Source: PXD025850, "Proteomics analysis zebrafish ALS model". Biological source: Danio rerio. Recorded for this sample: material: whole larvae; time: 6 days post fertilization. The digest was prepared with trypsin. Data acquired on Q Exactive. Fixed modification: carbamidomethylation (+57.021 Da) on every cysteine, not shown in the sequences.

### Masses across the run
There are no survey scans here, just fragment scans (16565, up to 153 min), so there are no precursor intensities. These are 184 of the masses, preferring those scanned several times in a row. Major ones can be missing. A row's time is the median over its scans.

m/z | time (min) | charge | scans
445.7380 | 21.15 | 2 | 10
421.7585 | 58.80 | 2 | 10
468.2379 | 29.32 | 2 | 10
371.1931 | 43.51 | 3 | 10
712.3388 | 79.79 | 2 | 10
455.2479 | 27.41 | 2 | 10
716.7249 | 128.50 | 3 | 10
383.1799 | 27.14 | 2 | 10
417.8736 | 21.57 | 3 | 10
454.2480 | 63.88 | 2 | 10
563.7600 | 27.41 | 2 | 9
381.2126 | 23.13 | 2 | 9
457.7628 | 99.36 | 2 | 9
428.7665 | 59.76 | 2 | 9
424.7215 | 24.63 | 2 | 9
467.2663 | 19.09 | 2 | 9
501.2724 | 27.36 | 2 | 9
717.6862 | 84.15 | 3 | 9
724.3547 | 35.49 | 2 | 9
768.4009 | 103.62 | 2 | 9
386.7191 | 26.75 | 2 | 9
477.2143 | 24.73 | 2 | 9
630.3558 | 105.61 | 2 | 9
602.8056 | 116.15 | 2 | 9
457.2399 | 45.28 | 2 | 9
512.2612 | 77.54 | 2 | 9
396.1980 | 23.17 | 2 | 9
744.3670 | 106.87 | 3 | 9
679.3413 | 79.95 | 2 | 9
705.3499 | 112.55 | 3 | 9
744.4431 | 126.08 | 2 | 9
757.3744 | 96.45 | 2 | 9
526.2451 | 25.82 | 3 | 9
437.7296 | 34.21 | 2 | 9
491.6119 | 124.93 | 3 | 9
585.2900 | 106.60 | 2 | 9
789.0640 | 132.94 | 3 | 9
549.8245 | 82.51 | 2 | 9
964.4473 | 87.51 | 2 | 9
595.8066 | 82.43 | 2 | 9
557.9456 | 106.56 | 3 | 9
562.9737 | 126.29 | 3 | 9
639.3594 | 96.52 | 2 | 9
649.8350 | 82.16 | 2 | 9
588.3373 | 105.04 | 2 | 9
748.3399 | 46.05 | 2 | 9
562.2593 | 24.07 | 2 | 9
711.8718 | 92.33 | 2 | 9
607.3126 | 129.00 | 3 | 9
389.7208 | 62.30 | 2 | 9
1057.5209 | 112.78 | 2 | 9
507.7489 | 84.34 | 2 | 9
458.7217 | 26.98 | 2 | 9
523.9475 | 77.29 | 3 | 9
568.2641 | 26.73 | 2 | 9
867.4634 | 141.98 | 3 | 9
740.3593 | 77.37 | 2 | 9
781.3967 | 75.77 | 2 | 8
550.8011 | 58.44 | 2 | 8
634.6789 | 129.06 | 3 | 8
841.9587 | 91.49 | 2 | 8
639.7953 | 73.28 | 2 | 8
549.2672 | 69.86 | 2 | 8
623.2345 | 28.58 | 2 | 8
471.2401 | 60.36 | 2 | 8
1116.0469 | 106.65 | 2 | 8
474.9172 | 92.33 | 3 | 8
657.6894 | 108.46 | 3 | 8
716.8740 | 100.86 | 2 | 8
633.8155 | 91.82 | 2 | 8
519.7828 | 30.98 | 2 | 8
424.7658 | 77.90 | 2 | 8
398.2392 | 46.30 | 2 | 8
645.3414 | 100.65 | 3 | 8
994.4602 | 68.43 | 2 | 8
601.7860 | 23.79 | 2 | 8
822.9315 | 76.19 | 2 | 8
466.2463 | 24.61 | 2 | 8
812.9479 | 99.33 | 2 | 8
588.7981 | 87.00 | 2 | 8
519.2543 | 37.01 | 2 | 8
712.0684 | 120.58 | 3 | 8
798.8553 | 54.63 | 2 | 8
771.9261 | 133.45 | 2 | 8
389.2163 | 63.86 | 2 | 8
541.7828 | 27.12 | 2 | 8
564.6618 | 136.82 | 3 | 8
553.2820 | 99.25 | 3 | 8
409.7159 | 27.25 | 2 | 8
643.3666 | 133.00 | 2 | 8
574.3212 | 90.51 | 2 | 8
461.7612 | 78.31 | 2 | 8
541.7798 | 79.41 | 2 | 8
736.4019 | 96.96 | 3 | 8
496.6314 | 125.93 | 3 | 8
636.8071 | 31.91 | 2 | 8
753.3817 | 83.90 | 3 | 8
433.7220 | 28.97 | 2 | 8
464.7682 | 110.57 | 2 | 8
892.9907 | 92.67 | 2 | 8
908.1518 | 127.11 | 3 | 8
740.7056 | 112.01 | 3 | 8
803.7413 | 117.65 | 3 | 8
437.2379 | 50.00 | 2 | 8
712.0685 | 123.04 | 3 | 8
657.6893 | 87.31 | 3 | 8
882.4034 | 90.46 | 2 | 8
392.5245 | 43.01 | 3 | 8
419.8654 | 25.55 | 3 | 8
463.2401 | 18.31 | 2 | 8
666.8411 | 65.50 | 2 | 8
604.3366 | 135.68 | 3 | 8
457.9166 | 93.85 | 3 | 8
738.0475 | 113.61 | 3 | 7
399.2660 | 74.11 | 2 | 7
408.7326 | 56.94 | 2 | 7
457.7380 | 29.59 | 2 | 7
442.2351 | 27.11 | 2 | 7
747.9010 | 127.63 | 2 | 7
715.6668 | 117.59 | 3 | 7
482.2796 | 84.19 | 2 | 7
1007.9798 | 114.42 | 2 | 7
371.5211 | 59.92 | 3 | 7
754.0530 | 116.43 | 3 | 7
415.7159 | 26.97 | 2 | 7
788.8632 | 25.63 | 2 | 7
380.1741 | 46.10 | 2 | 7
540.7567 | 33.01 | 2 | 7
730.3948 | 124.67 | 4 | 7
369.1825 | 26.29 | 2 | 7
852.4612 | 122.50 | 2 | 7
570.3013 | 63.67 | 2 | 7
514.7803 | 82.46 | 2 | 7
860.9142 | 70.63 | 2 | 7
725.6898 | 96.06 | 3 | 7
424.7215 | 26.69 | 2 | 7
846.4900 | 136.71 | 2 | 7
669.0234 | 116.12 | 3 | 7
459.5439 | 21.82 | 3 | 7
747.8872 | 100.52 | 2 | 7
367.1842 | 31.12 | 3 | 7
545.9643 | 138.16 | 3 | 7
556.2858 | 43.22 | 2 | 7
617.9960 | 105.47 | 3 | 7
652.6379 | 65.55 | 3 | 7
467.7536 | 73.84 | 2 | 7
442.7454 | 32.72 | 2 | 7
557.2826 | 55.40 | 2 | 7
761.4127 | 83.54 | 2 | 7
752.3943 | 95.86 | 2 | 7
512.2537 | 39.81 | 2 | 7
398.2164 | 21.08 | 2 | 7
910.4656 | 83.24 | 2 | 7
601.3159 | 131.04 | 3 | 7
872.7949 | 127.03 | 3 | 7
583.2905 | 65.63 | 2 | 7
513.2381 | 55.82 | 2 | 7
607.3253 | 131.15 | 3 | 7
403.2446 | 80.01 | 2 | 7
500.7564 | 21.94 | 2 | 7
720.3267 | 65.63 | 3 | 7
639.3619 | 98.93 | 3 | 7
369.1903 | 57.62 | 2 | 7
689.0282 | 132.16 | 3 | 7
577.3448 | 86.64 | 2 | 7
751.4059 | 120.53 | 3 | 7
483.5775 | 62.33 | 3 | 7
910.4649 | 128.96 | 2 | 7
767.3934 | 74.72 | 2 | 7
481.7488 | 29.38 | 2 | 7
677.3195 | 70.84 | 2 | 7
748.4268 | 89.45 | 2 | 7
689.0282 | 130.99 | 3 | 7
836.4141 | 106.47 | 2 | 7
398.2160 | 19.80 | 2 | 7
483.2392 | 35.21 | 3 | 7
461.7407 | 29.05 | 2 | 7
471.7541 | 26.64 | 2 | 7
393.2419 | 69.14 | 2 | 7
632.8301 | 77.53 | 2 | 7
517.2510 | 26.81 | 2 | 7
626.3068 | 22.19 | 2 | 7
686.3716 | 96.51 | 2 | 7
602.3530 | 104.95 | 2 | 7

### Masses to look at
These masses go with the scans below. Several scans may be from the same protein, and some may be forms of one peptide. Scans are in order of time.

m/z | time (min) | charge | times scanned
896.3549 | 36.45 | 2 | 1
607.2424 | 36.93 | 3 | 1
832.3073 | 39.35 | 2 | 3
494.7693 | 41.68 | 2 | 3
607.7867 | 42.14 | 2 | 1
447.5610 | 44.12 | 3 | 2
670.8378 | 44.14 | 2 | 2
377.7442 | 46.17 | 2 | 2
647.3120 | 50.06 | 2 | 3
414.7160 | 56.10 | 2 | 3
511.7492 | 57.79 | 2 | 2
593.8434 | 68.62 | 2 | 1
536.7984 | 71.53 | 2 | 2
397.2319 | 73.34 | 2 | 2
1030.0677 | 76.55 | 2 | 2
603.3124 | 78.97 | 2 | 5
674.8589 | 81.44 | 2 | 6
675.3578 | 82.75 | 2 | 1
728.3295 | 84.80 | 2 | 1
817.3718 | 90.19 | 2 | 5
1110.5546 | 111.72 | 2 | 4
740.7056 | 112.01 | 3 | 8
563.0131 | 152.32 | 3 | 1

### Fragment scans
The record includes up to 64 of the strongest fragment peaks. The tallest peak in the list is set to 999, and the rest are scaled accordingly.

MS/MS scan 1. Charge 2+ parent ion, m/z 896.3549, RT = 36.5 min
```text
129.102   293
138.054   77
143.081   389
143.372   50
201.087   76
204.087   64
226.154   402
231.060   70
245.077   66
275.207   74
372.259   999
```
Leading candidate: AAEDDDDDEDDVDPKK
Match confidence: low, 60%
Close rivals: none of these - low, 40%
Annotated peaks: 275.21 -> y2 +KK, 372.26 -> y3 +P, 143.08 -> b2 +AA, 129.10 -> y1-H2O, 201.09 -> int(AE), 226.15 -> int(PK), 231.06 -> int(DD), 245.08 -> int(ED)

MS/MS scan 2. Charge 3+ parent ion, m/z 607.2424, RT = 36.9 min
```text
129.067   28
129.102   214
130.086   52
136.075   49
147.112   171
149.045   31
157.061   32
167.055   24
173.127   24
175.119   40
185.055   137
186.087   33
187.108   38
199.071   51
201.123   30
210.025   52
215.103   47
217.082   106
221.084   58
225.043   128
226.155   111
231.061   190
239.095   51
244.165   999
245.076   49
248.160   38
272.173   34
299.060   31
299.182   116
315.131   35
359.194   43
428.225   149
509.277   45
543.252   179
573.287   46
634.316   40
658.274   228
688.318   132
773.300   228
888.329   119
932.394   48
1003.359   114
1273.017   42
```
Leading candidate: RAAEDDDDDEDDVDPK
Match confidence: high, 99%
Annotated peaks: 147.11 -> y1 +K, 244.17 -> y2 +P, 359.19 -> y3 +D, 573.29 -> y5 +DV, 688.32 -> y6 +D, 932.39 -> y8 +DE, 299.18 -> b3 +RAA, 428.23 -> b4 +E, 543.25 -> b5 +D, 658.27 -> b6 +D, 773.30 -> b7 +D, 888.33 -> b8 +D, 1003.36 -> b9 +D, 129.10 -> y1-H2O, 130.09 -> y1-NH3, 226.16 -> y2-H2O, 187.11 -> int(DV-CO), 215.10 -> int(DV), 217.08 -> int(ED-CO), 231.06 -> int(DD), 245.08 -> int(ED)

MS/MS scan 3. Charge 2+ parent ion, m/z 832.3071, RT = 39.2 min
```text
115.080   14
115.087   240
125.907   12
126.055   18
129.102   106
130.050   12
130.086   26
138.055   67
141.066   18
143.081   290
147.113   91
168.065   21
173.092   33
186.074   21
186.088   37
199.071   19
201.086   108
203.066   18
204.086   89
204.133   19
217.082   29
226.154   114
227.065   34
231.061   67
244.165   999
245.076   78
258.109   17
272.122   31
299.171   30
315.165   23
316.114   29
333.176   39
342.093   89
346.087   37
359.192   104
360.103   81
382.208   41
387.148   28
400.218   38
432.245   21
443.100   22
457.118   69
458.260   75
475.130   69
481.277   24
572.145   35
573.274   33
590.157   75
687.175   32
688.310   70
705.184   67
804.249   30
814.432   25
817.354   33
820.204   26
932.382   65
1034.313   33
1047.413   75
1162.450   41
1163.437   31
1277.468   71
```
Compared with scan 2, this peptide measures about 156.11 Da lighter. Shared peaks include scan 2's y1, y2, y3, y6 and y8. Moved by the same mass: that scan's b3 to 143.08 (b2 here), b4 to 272.12 (b3 here), b5 to 387.15 (b4 here).
Leading candidate: AAEDDDDDEDDVDPK
Match confidence: high, 99%
Annotated peaks: 147.11 -> y1 +K, 244.17 -> y2 +P, 359.19 -> y3 +D, 458.26 -> y4 +V, 688.31 -> y6 +DD, 817.35 -> y7 +E, 932.38 -> y8 +D, 1047.41 -> y9 +D, 1277.47 -> y11 +DD, 143.08 -> b2 +AA, 272.12 -> b3 +E, 387.15 -> b4 +D, 129.10 -> y1-H2O, 130.09 -> y1-NH3, 226.15 -> y2-H2O, 115.09 -> a2, 173.09 -> int(AE-CO), 201.09 -> int(AE), 203.07 -> int(DD-CO), 217.08 -> int(ED-CO), 227.07 -> int(ED-H2O), 231.06 -> int(DD), 245.08 -> int(ED), 316.11 -> int(AED), 342.09 -> int(EDD-H2O), 346.09 -> int(DDD), 360.10 -> int(EDD), 475.13 -> int(EDDD)

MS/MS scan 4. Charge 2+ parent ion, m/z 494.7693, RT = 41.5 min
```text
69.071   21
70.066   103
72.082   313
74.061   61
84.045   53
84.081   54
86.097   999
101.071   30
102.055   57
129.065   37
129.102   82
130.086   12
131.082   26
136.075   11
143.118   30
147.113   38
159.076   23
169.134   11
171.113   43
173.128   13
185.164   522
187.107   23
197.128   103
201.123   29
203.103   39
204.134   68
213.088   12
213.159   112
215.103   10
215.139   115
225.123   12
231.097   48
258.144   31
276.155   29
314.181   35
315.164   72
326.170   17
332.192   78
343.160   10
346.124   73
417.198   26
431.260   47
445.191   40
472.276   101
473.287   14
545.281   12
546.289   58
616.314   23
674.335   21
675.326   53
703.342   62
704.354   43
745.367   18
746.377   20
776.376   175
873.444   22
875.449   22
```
Leading candidate: LVTEDVQGK
Match confidence: high, 99%
Annotated peaks: 147.11 -> y1 +K, 204.13 -> y2 +G, 332.19 -> y3 +Q, 431.26 -> y4 +V, 546.29 -> y5 +D, 675.33 -> y6 +E, 776.38 -> y7 +T, 875.45 -> y8 +V, 213.16 -> b2 +LV, 129.10 -> y1-H2O, 130.09 -> y1-NH3, 187.11 -> y2-NH3, 314.18 -> y3-H2O, 315.16 -> y3-NH3, 185.16 -> a2, 173.13 -> int(VT-CO), 201.12 -> int(VT), 203.10 -> int(TE-CO), 213.09 -> int(TE-H2O), 215.10 -> int(DV), 231.10 -> int(TE), 343.16 -> int(DVQ), 346.12 -> int(TED), 445.19 -> int(VTED), 72.08 -> imm V, 74.06 -> imm T, 84.05 -> imm E-H2O, 84.08 -> imm K-NH3, 86.10 -> imm L/I, 101.07 -> imm Q, 102.06 -> imm E

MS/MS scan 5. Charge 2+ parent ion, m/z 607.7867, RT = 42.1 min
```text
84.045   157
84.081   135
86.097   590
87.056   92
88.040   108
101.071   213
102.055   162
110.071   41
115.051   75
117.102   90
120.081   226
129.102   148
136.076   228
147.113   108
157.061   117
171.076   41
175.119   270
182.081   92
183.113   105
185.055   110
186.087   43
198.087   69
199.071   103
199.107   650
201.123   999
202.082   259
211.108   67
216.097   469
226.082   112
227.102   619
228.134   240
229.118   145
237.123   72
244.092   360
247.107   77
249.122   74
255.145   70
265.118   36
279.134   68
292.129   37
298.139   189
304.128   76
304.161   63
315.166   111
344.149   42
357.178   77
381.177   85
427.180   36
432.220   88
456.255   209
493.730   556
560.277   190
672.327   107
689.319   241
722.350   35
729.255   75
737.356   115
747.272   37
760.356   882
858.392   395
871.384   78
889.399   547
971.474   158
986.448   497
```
Leading candidate: DLPEAEQQER
Match confidence: high, 99%
Annotated peaks: 175.12 -> y1 +R, 304.16 -> y2 +E, 432.22 -> y3 +Q, 560.28 -> y4 +Q, 689.32 -> y5 +E, 760.36 -> y6 +A, 889.40 -> y7 +E, 986.45 -> y8 +P, 493.73 -> y8++, 229.12 -> b2 +DL, 871.38 -> y7-H2O, 211.11 -> b2-H2O, 88.04 -> a1, 201.12 -> a2, 199.11 -> int(PE-CO), 227.10 -> int(PE), 298.14 -> int(PEA), 427.18 -> int(PEAE), 84.05 -> imm E-H2O, 86.10 -> imm L/I, 101.07 -> imm Q, 102.06 -> imm E

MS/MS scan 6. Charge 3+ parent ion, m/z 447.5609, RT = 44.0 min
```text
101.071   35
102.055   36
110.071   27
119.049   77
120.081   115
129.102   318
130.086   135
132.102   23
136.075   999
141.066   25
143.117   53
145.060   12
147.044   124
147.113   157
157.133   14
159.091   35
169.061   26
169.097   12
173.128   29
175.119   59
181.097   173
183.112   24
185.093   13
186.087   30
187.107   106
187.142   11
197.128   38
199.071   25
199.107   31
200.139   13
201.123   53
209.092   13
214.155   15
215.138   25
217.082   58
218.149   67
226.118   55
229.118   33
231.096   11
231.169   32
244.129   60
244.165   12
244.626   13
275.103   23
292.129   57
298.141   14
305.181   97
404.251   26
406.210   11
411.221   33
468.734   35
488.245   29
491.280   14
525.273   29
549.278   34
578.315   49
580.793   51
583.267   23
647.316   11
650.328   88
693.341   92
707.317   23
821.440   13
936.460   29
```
Leading candidate: YQLDKDSSVSAK
Match confidence: high, 99%
Annotated peaks: 147.11 -> y1 +K, 218.15 -> y2 +A, 305.18 -> y3 +S, 404.25 -> y4 +V, 491.28 -> y5 +S, 578.32 -> y6 +S, 693.34 -> y7 +D, 821.44 -> y8 +K, 411.22 -> y8++, 936.46 -> y9 +D, 468.73 -> y9++, 525.27 -> y10++ +L, 292.13 -> b2 +YQ, 129.10 -> y1-H2O, 130.09 -> y1-NH3, 200.14 -> y2-H2O, 201.12 -> y2-NH3, 580.79 -> y11-NH3++, 275.10 -> b2-NH3, 169.10 -> int(SV-H2O), 187.11 -> int(SV), 229.12 -> int(LD), 244.13 -> int(DK), 101.07 -> imm Q, 136.08 -> imm Y

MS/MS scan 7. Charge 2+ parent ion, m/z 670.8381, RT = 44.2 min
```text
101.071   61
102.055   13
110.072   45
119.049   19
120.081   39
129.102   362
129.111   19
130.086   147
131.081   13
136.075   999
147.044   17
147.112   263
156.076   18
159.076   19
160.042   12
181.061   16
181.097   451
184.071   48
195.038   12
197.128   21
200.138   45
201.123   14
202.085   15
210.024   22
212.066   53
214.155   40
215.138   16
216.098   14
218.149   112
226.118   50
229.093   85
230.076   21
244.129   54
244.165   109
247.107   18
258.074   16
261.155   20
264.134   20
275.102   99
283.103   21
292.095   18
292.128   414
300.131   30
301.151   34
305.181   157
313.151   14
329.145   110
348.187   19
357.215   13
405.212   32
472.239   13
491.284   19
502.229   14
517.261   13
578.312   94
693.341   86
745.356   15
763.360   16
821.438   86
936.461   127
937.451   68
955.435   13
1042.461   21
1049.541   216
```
Same neutral mass as scan 6, in a different charge state and at about the same time. The peaks in common include that scan's y1, y2, y3, y5, y6, y7, y8 and y9.
Leading candidate: YQLDKDSSVSAK
Match confidence: high, 99%
Annotated peaks: 147.11 -> y1 +K, 218.15 -> y2 +A, 305.18 -> y3 +S, 491.28 -> y5 +SV, 578.31 -> y6 +S, 693.34 -> y7 +D, 821.44 -> y8 +K, 936.46 -> y9 +D, 1049.54 -> y10 +L, 292.13 -> b2 +YQ, 405.21 -> b3 +L, 763.36 -> b6 +DKD, 129.10 -> y1-H2O, 130.09 -> y1-NH3, 200.14 -> y2-H2O, 201.12 -> y2-NH3, 275.10 -> b2-NH3, 502.23 -> b4-H2O, 745.36 -> b6-H2O, 264.13 -> a2, 131.08 -> int(SA-CO), 159.08 -> int(SA), 244.13 -> int(DK), 357.22 -> int(LDK), 472.24 -> int(LDKD), 101.07 -> imm Q, 136.08 -> imm Y
Probably co-isolated: NNASTDYDLSNK, 2+, precursor 671.30. Ions: 229.09 -> b2, 261.16 -> y2, 300.13 -> b3, 348.19 -> y3, 955.44 -> y8, 1042.46 -> y9

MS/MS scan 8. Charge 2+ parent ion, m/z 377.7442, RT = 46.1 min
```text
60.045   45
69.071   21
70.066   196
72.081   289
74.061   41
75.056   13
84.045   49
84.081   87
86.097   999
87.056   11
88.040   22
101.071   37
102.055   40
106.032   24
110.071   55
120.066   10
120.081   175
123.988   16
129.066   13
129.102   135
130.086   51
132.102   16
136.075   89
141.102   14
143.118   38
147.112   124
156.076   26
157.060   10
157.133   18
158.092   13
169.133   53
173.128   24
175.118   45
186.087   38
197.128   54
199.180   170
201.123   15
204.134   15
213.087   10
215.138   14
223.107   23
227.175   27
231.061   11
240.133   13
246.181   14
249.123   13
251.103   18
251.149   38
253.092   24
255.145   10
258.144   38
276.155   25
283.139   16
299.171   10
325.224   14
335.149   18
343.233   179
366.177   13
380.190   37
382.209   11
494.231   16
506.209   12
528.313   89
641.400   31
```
Leading candidate: LLGQPVK
Match confidence: fairly high, 95%
Annotated peaks: 147.11 -> y1 +K, 246.18 -> y2 +V, 343.23 -> y3 +P, 528.31 -> y5 +GQ, 641.40 -> y6 +L, 227.18 -> b2 +LL, 129.10 -> y1-H2O, 130.09 -> y1-NH3, 325.22 -> y3-H2O, 199.18 -> a2, 158.09 -> int(GQ-CO), 169.13 -> int(PV-CO), 186.09 -> int(GQ), 197.13 -> int(PV), 283.14 -> int(GQP), 299.17 -> int(LGQ), 382.21 -> int(GQPV), 70.07 -> imm P, 72.08 -> imm V, 84.05 -> imm Q-NH3, 84.08 -> imm K-NH3, 86.10 -> imm L/I, 101.07 -> imm Q

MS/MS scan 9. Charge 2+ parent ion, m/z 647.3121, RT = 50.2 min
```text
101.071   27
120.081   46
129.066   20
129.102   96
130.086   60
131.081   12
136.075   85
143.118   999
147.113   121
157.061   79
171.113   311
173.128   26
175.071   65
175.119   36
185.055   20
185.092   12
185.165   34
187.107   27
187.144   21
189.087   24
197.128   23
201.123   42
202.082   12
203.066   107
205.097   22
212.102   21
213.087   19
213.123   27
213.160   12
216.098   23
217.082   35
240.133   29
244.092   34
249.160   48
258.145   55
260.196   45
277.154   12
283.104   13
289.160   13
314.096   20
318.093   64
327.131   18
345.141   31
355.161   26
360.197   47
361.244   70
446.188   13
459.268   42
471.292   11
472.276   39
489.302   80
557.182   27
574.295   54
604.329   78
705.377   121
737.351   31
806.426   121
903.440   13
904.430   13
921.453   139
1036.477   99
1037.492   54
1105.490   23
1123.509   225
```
Leading candidate: GLSDDTTDQTLK
Match confidence: high, 99%
Annotated peaks: 147.11 -> y1 +K, 260.20 -> y2 +L, 361.24 -> y3 +T, 489.30 -> y4 +Q, 604.33 -> y5 +D, 705.38 -> y6 +T, 806.43 -> y7 +T, 921.45 -> y8 +D, 1036.48 -> y9 +D, 1123.51 -> y10 +S, 171.11 -> b2 +GL, 258.15 -> b3 +S, 129.10 -> y1-H2O, 130.09 -> y1-NH3, 471.29 -> y4-H2O, 472.28 -> y4-NH3, 903.44 -> y8-H2O, 904.43 -> y8-NH3, 1105.49 -> y10-H2O, 240.13 -> b3-H2O, 355.16 -> b4-H2O, 143.12 -> a2, 173.13 -> int(LS-CO), 175.07 -> int(SD-CO), 185.06 -> int(SD-H2O), 189.09 -> int(DT-CO), 201.12 -> int(LS), 203.07 -> int(SD), 216.10 -> int(DQ-CO), 217.08 -> int(DT), 244.09 -> int(DQ), 318.09 -> int(SDD), 327.13 -> int(TDQ-H2O), 345.14 -> int(TDQ), 446.19 -> int(TTDQ), 101.07 -> imm Q

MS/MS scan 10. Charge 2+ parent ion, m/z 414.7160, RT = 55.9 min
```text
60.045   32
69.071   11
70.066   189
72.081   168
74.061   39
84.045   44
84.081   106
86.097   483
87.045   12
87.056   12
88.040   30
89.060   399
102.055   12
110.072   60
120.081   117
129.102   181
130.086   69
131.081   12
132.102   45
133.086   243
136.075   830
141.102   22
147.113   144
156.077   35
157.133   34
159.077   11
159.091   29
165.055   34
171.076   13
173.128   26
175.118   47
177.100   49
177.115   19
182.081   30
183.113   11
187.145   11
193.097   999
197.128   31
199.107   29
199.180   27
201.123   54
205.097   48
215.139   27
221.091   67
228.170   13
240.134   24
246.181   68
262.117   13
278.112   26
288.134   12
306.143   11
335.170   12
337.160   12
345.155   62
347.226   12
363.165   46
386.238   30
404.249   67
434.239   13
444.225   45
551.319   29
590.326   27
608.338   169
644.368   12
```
Leading candidate: GYGFGTVK
Match confidence: high, 99%
Annotated peaks: 147.11 -> y1 +K, 246.18 -> y2 +V, 347.23 -> y3 +T, 404.25 -> y4 +G, 551.32 -> y5 +F, 608.34 -> y6 +G, 221.09 -> b2 +GY, 278.11 -> b3 +G, 129.10 -> y1-H2O, 130.09 -> y1-NH3, 228.17 -> y2-H2O, 386.24 -> y4-H2O, 590.33 -> y6-H2O, 193.10 -> a2, 131.08 -> int(GT-CO), 159.08 -> int(GT), 173.13 -> int(TV-CO), 177.10 -> int(GF-CO), 183.11 -> int(TV-H2O), 201.12 -> int(TV), 205.10 -> int(GF), 262.12 -> int(GFG), 288.13 -> int(FGT-H2O), 306.14 -> int(FGT), 363.17 -> int(GFGT), 72.08 -> imm V, 74.06 -> imm T, 84.08 -> imm K-NH3, 120.08 -> imm F, 136.08 -> imm Y

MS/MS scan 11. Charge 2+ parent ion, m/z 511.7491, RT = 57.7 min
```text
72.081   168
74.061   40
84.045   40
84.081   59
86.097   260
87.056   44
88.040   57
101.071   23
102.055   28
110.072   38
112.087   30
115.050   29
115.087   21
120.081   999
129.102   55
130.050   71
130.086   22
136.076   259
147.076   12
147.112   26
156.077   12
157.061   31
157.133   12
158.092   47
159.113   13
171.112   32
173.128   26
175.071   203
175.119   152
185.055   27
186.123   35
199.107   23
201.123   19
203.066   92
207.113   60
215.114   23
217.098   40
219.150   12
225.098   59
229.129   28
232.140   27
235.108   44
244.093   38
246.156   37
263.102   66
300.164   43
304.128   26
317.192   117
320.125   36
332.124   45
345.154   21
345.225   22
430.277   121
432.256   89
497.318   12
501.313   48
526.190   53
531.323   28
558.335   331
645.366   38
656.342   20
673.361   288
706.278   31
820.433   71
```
Leading candidate: DSFDGAIAAR
Match confidence: high, 99%
Annotated peaks: 175.12 -> y1 +R, 246.16 -> y2 +A, 317.19 -> y3 +A, 430.28 -> y4 +I, 501.31 -> y5 +A, 558.34 -> y6 +G, 673.36 -> y7 +D, 820.43 -> y8 +F, 203.07 -> b2 +DS, 158.09 -> y1-NH3, 229.13 -> y2-NH3, 300.16 -> y3-NH3, 185.06 -> b2-H2O, 332.12 -> b3-H2O, 88.04 -> a1, 175.07 -> a2, 207.11 -> int(SF-CO), 217.10 -> int(SF-H2O), 235.11 -> int(SF), 244.09 -> int(DGA), 263.10 -> int(FD), 320.13 -> int(FDG), 86.10 -> imm L/I, 112.09 -> imm R-NH3, 120.08 -> imm F

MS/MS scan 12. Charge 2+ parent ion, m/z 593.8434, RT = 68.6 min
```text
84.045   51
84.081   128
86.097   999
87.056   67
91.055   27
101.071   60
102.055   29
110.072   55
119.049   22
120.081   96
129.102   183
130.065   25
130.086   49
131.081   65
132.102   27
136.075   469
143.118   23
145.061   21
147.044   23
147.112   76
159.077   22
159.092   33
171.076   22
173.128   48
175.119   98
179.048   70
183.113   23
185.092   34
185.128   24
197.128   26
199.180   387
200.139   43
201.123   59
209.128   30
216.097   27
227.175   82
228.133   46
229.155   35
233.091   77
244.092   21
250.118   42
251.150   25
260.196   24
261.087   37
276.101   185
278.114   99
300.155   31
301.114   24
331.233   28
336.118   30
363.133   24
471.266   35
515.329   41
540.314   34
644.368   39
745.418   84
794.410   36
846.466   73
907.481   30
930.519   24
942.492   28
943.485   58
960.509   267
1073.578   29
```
Leading candidate: IINTTENLIR
Match confidence: high, 99%
Annotated peaks: 175.12 -> y1 +R, 515.33 -> y4 +NLI, 644.37 -> y5 +E, 745.42 -> y6 +T, 846.47 -> y7 +T, 960.51 -> y8 +N, 227.18 -> b2 +II, 942.49 -> y8-H2O, 943.49 -> y8-NH3, 199.18 -> a2, 200.14 -> int(IN-CO), 216.10 -> int(NT), 228.13 -> int(IN), 244.09 -> int(EN), 84.05 -> imm E-H2O, 86.10 -> imm L/I, 87.06 -> imm N, 102.06 -> imm E

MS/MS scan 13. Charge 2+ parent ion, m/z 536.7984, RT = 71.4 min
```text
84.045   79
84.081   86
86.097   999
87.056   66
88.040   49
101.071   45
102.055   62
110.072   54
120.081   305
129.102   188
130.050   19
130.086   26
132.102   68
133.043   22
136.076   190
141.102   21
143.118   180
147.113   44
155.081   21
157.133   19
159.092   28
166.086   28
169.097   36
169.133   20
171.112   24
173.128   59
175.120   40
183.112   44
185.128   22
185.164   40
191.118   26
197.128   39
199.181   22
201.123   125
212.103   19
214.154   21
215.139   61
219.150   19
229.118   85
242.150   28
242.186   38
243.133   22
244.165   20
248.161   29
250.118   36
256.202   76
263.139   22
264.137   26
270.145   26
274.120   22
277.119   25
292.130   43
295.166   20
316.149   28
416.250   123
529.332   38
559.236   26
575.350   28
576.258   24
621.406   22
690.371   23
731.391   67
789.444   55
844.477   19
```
Leading candidate: LDISDLPATK
Match confidence: high, 99%
Annotated peaks: 147.11 -> y1 +K, 248.16 -> y2 +T, 416.25 -> y4 +PA, 529.33 -> y5 +L, 731.39 -> y7 +SD, 844.48 -> y8 +I, 229.12 -> b2 +LD, 129.10 -> y1-H2O, 130.09 -> y1-NH3, 201.12 -> a2, 270.15 -> int(PAT), 316.15 -> int(DIS), 84.08 -> imm K-NH3, 86.10 -> imm L/I, 88.04 -> imm D

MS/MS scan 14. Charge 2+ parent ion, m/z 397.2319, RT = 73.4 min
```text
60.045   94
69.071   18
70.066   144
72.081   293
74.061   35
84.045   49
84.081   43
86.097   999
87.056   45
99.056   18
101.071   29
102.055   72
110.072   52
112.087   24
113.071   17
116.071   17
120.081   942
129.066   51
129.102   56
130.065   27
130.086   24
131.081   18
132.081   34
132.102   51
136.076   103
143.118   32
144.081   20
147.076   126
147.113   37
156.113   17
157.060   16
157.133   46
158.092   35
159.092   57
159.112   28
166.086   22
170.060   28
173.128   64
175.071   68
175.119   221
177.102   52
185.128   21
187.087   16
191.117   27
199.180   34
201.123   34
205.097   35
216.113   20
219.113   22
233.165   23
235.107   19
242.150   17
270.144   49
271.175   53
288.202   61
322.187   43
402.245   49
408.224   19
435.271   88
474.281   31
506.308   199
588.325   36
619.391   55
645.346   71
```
Leading candidate: SSLAFLR
Match confidence: high, 98%
Annotated peaks: 175.12 -> y1 +R, 288.20 -> y2 +L, 435.27 -> y3 +F, 506.31 -> y4 +A, 619.39 -> y5 +L, 175.07 -> b2 +SS, 158.09 -> y1-NH3, 271.18 -> y2-NH3, 157.06 -> b2-H2O, 270.14 -> b3-H2O, 60.05 -> a1, 147.08 -> a2, 157.13 -> int(LA-CO), 173.13 -> int(SL-CO), 185.13 -> int(LA), 191.12 -> int(AF-CO), 201.12 -> int(SL), 219.11 -> int(AF), 86.10 -> imm L/I, 112.09 -> imm R-NH3, 120.08 -> imm F

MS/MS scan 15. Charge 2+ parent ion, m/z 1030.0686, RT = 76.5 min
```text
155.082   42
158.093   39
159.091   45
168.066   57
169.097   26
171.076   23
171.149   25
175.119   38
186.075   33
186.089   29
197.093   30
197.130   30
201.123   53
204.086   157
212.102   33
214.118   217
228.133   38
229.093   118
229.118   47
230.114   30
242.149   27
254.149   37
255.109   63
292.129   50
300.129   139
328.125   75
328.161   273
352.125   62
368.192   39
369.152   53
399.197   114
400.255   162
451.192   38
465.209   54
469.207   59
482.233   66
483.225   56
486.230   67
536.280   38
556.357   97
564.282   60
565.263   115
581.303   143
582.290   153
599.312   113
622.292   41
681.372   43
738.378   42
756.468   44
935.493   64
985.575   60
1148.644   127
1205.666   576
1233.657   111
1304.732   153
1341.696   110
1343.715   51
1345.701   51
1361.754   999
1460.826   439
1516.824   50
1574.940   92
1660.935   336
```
Leading candidate: VNNASLVGVGYTQSLRPGVK
Match confidence: high, 99%
Annotated peaks: 400.26 -> y4, 556.36 -> y5 +R, 756.47 -> y7 +SL, 985.58 -> y9 +TQ, 1148.64 -> y10 +Y, 1205.67 -> y11 +G, 1304.73 -> y12 +V, 1361.75 -> y13 +G, 681.37 -> y13++, 1460.83 -> y14 +V, 1660.94 -> y16 +SL, 214.12 -> b2 +VN, 328.16 -> b3 +N, 399.20 -> b4 +A, 486.23 -> b5 +S, 599.31 -> b6 +L, 197.09 -> b2-NH3, 469.21 -> b5-NH3, 581.30 -> b6-H2O, 582.29 -> b6-NH3, 738.38 -> b8-NH3, 155.08 -> int(PG), 158.09 -> int(NA-CO), 186.09 -> int(NA), 201.12 -> int(SL), 212.10 -> int(TQ-H2O), 229.09 -> int(NN), 230.11 -> int(TQ), 254.15 -> int(PGV), 300.13 -> int(NNA)

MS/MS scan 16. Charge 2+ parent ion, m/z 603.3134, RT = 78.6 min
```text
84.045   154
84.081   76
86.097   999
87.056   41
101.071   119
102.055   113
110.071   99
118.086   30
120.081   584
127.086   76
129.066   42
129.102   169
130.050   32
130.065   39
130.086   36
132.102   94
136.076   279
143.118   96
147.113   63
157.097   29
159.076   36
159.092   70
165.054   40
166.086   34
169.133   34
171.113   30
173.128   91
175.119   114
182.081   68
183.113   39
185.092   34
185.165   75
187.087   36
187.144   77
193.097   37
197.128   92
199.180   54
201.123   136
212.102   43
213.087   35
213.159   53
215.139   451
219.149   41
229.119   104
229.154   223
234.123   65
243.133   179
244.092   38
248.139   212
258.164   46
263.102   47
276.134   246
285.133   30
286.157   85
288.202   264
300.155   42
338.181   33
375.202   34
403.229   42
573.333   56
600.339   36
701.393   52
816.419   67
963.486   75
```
Leading candidate: EIFDQAVDIR
Match confidence: high, 99%
Annotated peaks: 175.12 -> y1 +R, 288.20 -> y2 +I, 403.23 -> y3 +D, 573.33 -> y5 +AV, 701.39 -> y6 +Q, 816.42 -> y7 +D, 963.49 -> y8 +F, 243.13 -> b2 +EI, 102.06 -> a1, 215.14 -> a2, 143.12 -> int(AV-CO), 171.11 -> int(AV), 201.12 -> int(DI-CO), 229.12 -> int(DI), 244.09 -> int(DQ), 263.10 -> int(FD), 84.05 -> imm E-H2O, 86.10 -> imm L/I, 101.07 -> imm Q, 120.08 -> imm F

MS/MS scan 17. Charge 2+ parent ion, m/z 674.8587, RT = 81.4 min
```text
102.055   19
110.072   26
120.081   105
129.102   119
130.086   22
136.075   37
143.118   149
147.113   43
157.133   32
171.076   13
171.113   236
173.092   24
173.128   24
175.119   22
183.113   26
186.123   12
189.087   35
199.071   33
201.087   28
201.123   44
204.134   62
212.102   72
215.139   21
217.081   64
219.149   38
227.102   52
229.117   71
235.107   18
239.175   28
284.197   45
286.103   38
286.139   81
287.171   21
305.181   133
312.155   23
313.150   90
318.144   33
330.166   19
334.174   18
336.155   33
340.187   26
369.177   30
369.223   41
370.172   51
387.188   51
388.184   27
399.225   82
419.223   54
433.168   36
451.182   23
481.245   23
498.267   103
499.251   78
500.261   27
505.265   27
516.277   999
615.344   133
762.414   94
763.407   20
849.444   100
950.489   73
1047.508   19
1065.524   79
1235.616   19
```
Leading candidate: LGLDTSFVPNTGK
Match confidence: fairly high, 90%
Close rivals: VALDTSFVPNTGK - very low, 5%
More than one sequence is compatible with the scan.
Annotated peaks (first sequence): 147.11 -> y1 +K, 204.13 -> y2 +G, 305.18 -> y3 +T, 419.22 -> y4 +N, 516.28 -> y5 +P, 615.34 -> y6 +V, 762.41 -> y7 +F, 849.44 -> y8 +S, 950.49 -> y9 +T, 1065.52 -> y10 +D, 1235.62 -> y12 +GL, 171.11 -> b2 +LG, 284.20 -> b3 +L, 399.23 -> b4 +D, 129.10 -> y1-H2O, 130.09 -> y1-NH3, 186.12 -> y2-H2O, 287.17 -> y3-H2O, 498.27 -> y5-H2O, 499.25 -> y5-NH3, 1047.51 -> y10-H2O, 143.12 -> a2, 171.08 -> int(TS-H2O), 189.09 -> int(TS), 199.07 -> int(DT-H2O), 201.12 -> int(LD-CO), 212.10 -> int(PN), 217.08 -> int(DT), 229.12 -> int(LD), 235.11 -> int(SF), 286.14 -> int(GLD), 312.16 -> int(LDT-H2O), 313.15 -> int(PNT), 318.14 -> int(TSF-H2O), 330.17 -> int(LDT), 334.17 -> int(SFV), 336.16 -> int(TSF), 370.17 -> int(PNTG), 387.19 -> int(GLDT), 451.18 -> int(DTSF), 120.08 -> imm F

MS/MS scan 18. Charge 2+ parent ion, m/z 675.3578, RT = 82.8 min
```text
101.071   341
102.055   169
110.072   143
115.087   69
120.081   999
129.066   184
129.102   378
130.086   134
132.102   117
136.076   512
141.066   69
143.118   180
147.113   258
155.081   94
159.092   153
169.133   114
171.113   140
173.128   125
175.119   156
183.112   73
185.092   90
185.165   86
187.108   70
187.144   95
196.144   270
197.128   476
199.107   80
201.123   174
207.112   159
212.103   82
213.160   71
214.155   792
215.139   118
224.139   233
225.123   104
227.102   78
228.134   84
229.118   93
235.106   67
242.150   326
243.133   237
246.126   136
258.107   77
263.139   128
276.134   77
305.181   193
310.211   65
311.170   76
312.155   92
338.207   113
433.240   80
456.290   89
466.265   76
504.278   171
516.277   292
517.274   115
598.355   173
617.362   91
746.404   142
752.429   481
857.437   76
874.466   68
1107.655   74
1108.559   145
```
Leading candidate: QLSFQEIAQSAK
Match confidence: high, 99%
Annotated peaks: 147.11 -> y1 +K, 305.18 -> y3 +SA, 433.24 -> y4 +Q, 504.28 -> y5 +A, 617.36 -> y6 +I, 746.40 -> y7 +E, 874.47 -> y8 +Q, 1108.56 -> y10 +SF, 242.15 -> b2 +QL, 129.10 -> y1-H2O, 130.09 -> y1-NH3, 201.12 -> y2-NH3, 857.44 -> y8-NH3, 224.14 -> b2-H2O, 225.12 -> b2-NH3, 311.17 -> b3-H2O, 312.16 -> b3-NH3, 101.07 -> a1, 214.16 -> a2, 207.11 -> int(SF-CO), 215.14 -> int(EI-CO), 235.11 -> int(SF), 243.13 -> int(EI), 258.11 -> int(QE), 276.13 -> int(FQ), 102.06 -> imm E, 120.08 -> imm F

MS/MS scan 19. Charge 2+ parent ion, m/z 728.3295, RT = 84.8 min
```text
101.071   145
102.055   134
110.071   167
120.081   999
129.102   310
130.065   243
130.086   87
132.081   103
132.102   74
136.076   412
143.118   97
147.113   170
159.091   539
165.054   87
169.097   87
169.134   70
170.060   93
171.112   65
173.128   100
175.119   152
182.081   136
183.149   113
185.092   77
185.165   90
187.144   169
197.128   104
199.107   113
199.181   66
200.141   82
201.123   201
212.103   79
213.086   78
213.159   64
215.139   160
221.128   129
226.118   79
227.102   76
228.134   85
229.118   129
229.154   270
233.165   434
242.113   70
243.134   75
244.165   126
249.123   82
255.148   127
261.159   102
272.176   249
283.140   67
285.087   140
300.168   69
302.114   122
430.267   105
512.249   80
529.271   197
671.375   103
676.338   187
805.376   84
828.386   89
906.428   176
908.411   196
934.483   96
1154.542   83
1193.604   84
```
Leading candidate: WDTFTEFPQER
Match confidence: high, 99%
Annotated peaks: 175.12 -> y1 +R, 529.27 -> y4 +PQE, 676.34 -> y5 +F, 805.38 -> y6 +E, 906.43 -> y7 +T, 1154.54 -> y9 +TF, 302.11 -> b2 +WD, 512.25 -> y4-NH3, 101.07 -> imm Q, 102.06 -> imm E, 120.08 -> imm F, 159.09 -> imm W

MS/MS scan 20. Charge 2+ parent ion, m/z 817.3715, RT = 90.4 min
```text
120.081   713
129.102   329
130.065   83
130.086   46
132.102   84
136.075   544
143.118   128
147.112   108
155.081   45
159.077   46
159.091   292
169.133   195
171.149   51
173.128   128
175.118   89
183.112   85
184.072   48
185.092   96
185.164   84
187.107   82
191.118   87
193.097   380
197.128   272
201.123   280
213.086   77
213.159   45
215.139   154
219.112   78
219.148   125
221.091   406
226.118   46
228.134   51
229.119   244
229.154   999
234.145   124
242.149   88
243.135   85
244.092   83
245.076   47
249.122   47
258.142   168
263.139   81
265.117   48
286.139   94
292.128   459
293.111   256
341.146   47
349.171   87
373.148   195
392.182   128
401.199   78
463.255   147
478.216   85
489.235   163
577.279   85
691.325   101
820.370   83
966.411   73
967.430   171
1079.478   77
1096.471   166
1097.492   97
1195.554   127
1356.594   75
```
Leading candidate: GYAFVEFENVEDSK
Match confidence: high, 99%
Annotated peaks: 147.11 -> y1 +K, 234.15 -> y2 +S, 349.17 -> y3 +D, 478.22 -> y4 +E, 577.28 -> y5 +V, 691.33 -> y6 +N, 820.37 -> y7 +E, 967.43 -> y8 +F, 1096.47 -> y9 +E, 1195.55 -> y10 +V, 221.09 -> b2 +GY, 292.13 -> b3 +A, 129.10 -> y1-H2O, 130.09 -> y1-NH3, 193.10 -> a2, 120.08 -> imm F, 136.08 -> imm Y

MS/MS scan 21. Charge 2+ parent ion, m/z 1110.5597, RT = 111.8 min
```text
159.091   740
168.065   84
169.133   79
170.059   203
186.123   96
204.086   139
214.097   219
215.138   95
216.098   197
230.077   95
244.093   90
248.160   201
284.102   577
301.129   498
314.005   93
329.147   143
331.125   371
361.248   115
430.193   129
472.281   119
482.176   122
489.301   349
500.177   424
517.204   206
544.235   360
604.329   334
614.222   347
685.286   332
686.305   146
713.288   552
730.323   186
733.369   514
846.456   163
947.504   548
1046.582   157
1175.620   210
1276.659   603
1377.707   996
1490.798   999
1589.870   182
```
Leading candidate: WNTDNVLTTEVTLEDQLTK
Match confidence: high, 99%
Annotated peaks: 248.16 -> y2 +TK, 361.25 -> y3 +L, 489.30 -> y4 +Q, 604.33 -> y5 +D, 733.37 -> y6 +E, 846.46 -> y7 +L, 947.50 -> y8 +T, 1046.58 -> y9 +V, 1175.62 -> y10 +E, 1276.66 -> y11 +T, 1377.71 -> y12 +T, 1490.80 -> y13 +L, 1589.87 -> y14 +V, 301.13 -> b2 +WN, 517.20 -> b4 +TD, 730.32 -> b6 +NV, 472.28 -> y4-NH3, 284.10 -> b2-NH3, 500.18 -> b4-NH3, 614.22 -> b5-NH3, 713.29 -> b6-NH3, 215.14 -> int(LT), 216.10 -> int(NT), 230.08 -> int(DN), 244.09 -> int(DQ), 329.15 -> int(DNV), 331.13 -> int(NTD), 430.19 -> int(TDNV), 159.09 -> imm W

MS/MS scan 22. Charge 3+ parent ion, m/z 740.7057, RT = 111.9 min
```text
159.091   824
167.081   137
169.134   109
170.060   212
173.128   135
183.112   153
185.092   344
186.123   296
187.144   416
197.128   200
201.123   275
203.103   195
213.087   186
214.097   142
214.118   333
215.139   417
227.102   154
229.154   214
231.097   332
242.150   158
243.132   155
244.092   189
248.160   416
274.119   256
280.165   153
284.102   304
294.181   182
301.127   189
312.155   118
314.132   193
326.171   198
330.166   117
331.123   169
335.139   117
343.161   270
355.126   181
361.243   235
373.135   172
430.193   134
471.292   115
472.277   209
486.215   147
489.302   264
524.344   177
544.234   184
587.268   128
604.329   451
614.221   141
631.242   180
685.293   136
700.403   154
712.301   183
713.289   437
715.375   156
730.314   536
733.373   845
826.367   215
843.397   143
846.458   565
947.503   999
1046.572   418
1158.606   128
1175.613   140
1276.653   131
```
Same neutral mass as scan 21, in a different charge state and at about the same time. Recurring here: scan 21's y4, y5, y6, y7, y8, y9, y10 and y11.
Leading candidate: WNTDNVLTTEVTLEDQLTK
Match confidence: high, 99%
Annotated peaks: 248.16 -> y2 +TK, 361.24 -> y3 +L, 489.30 -> y4 +Q, 604.33 -> y5 +D, 733.37 -> y6 +E, 846.46 -> y7 +L, 947.50 -> y8 +T, 1046.57 -> y9 +V, 1175.61 -> y10 +E, 1276.65 -> y11 +T, 301.13 -> b2 +WN, 631.24 -> b5 +TDN, 730.31 -> b6 +V, 843.40 -> b7 +L, 471.29 -> y4-H2O, 472.28 -> y4-NH3, 284.10 -> b2-NH3, 614.22 -> b5-NH3, 712.30 -> b6-H2O, 713.29 -> b6-NH3, 826.37 -> b7-NH3, 173.13 -> int(VT-CO), 183.11 -> int(VT-H2O), 185.09 -> int(TT-H2O), 186.12 -> int(NV-CO), 187.14 -> int(LT-CO), 197.13 -> int(LT-H2O), 201.12 -> int(VT), 203.10 -> int(TT), 213.09 -> int(TE-H2O), 214.12 -> int(NV), 215.14 -> int(LT), 231.10 -> int(TE), 242.15 -> int(QL), 243.13 -> int(LE), 244.09 -> int(DQ), 312.16 -> int(TEV-H2O), 330.17 -> int(TEV), 331.12 -> int(NTD), 355.13 -> int(EDQ-H2O), 373.14 -> int(EDQ), 430.19 -> int(TDNV), 486.22 -> int(LEDQ), 159.09 -> imm W

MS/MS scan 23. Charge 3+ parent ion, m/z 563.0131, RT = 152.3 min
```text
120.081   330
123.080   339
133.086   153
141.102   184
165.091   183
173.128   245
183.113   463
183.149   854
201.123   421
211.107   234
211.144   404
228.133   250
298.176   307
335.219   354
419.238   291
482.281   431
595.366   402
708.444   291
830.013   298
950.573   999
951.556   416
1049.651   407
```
Leading candidate: INPLSLVEIILHVAR
Match confidence: fairly high, 90%
Annotated peaks: 482.28 -> y4, 595.37 -> y5 +L, 708.44 -> y6 +I, 950.57 -> y8 +EI, 1049.65 -> y9 +V, 228.13 -> b2 +IN, 211.11 -> b2-NH3, 298.18 -> int(PLS)

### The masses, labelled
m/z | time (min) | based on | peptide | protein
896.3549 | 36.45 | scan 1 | AAEDDDDDEDDVDPKK (uncertain) | ptmaa, if the peptide is right
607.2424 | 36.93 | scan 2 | RAAEDDDDDEDDVDPK | ptmaa
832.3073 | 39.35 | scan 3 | AAEDDDDDEDDVDPK | ptmaa
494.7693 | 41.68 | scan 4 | LVTEDVQGK | rps3a
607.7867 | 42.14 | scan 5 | DLPEAEQQER | psmd13
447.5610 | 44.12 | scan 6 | YQLDKDSSVSAK | vdac3
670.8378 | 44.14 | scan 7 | YQLDKDSSVSAK | vdac3
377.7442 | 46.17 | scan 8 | LLGQPVK | ncl
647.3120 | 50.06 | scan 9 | GLSDDTTDQTLK | ncl
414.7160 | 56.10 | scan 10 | GYGFGTVK | vdac3
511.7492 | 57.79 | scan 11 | DSFDGAIAAR | ncl
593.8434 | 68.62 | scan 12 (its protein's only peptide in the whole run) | IINTTENLIR | psat1 (rests on one peptide)
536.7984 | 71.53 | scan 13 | LDISDLPATK | psmd13
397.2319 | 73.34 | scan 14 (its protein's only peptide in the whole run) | SSLAFLR | Uncharacterized protein LOC790938 (A1A5Y9) (rests on one peptide)
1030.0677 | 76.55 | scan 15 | VNNASLVGVGYTQSLRPGVK | vdac3
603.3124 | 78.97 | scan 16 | EIFDQAVDIR | ncl
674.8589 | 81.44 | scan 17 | LGLDTSFVPNTGK | vdac3
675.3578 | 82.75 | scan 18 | QLSFQEIAQSAK | psmd13
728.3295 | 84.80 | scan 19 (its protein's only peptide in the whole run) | WDTFTEFPQER | klhl41b (rests on one peptide)
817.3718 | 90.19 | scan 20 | GYAFVEFENVEDSK | ncl
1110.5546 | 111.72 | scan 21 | WNTDNVLTTEVTLEDQLTK | vdac3
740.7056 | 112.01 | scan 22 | WNTDNVLTTEVTLEDQLTK | vdac3
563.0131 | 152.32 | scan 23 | INPLSLVEIILHVAR | psmd13

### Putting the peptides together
- Scans 2 and 3: 2 peptides of Prothymosin alpha-A (ptmaa, Q6NV32). These scans cover residues 84-99 of its 105 residues. Scan 1 may belong here too.
- Scans 5, 13, 18 and 23: 4 peptides of 26S proteasome non-ATPase regulatory subunit 13 (psmd13, Q7ZU69). These scans cover residues 73-87, 125-134, 189-198 and 292-303 of its 378 residues.
- Scans 6, 7, 10, 15, 17, 21 and 22: 5 peptides of Non-selective voltage-gated ion channel VDAC3 (vdac3, B0R197). These scans cover residues 56-63, 110-128, 132-144 and 260-291 of its 318 residues.
- Scans 8, 9, 11, 16 and 20: 5 peptides of Nucleolin (ncl, F1R6L6). These scans cover residues 351-357, 395-404, 502-515 and 560-581 of its 705 residues.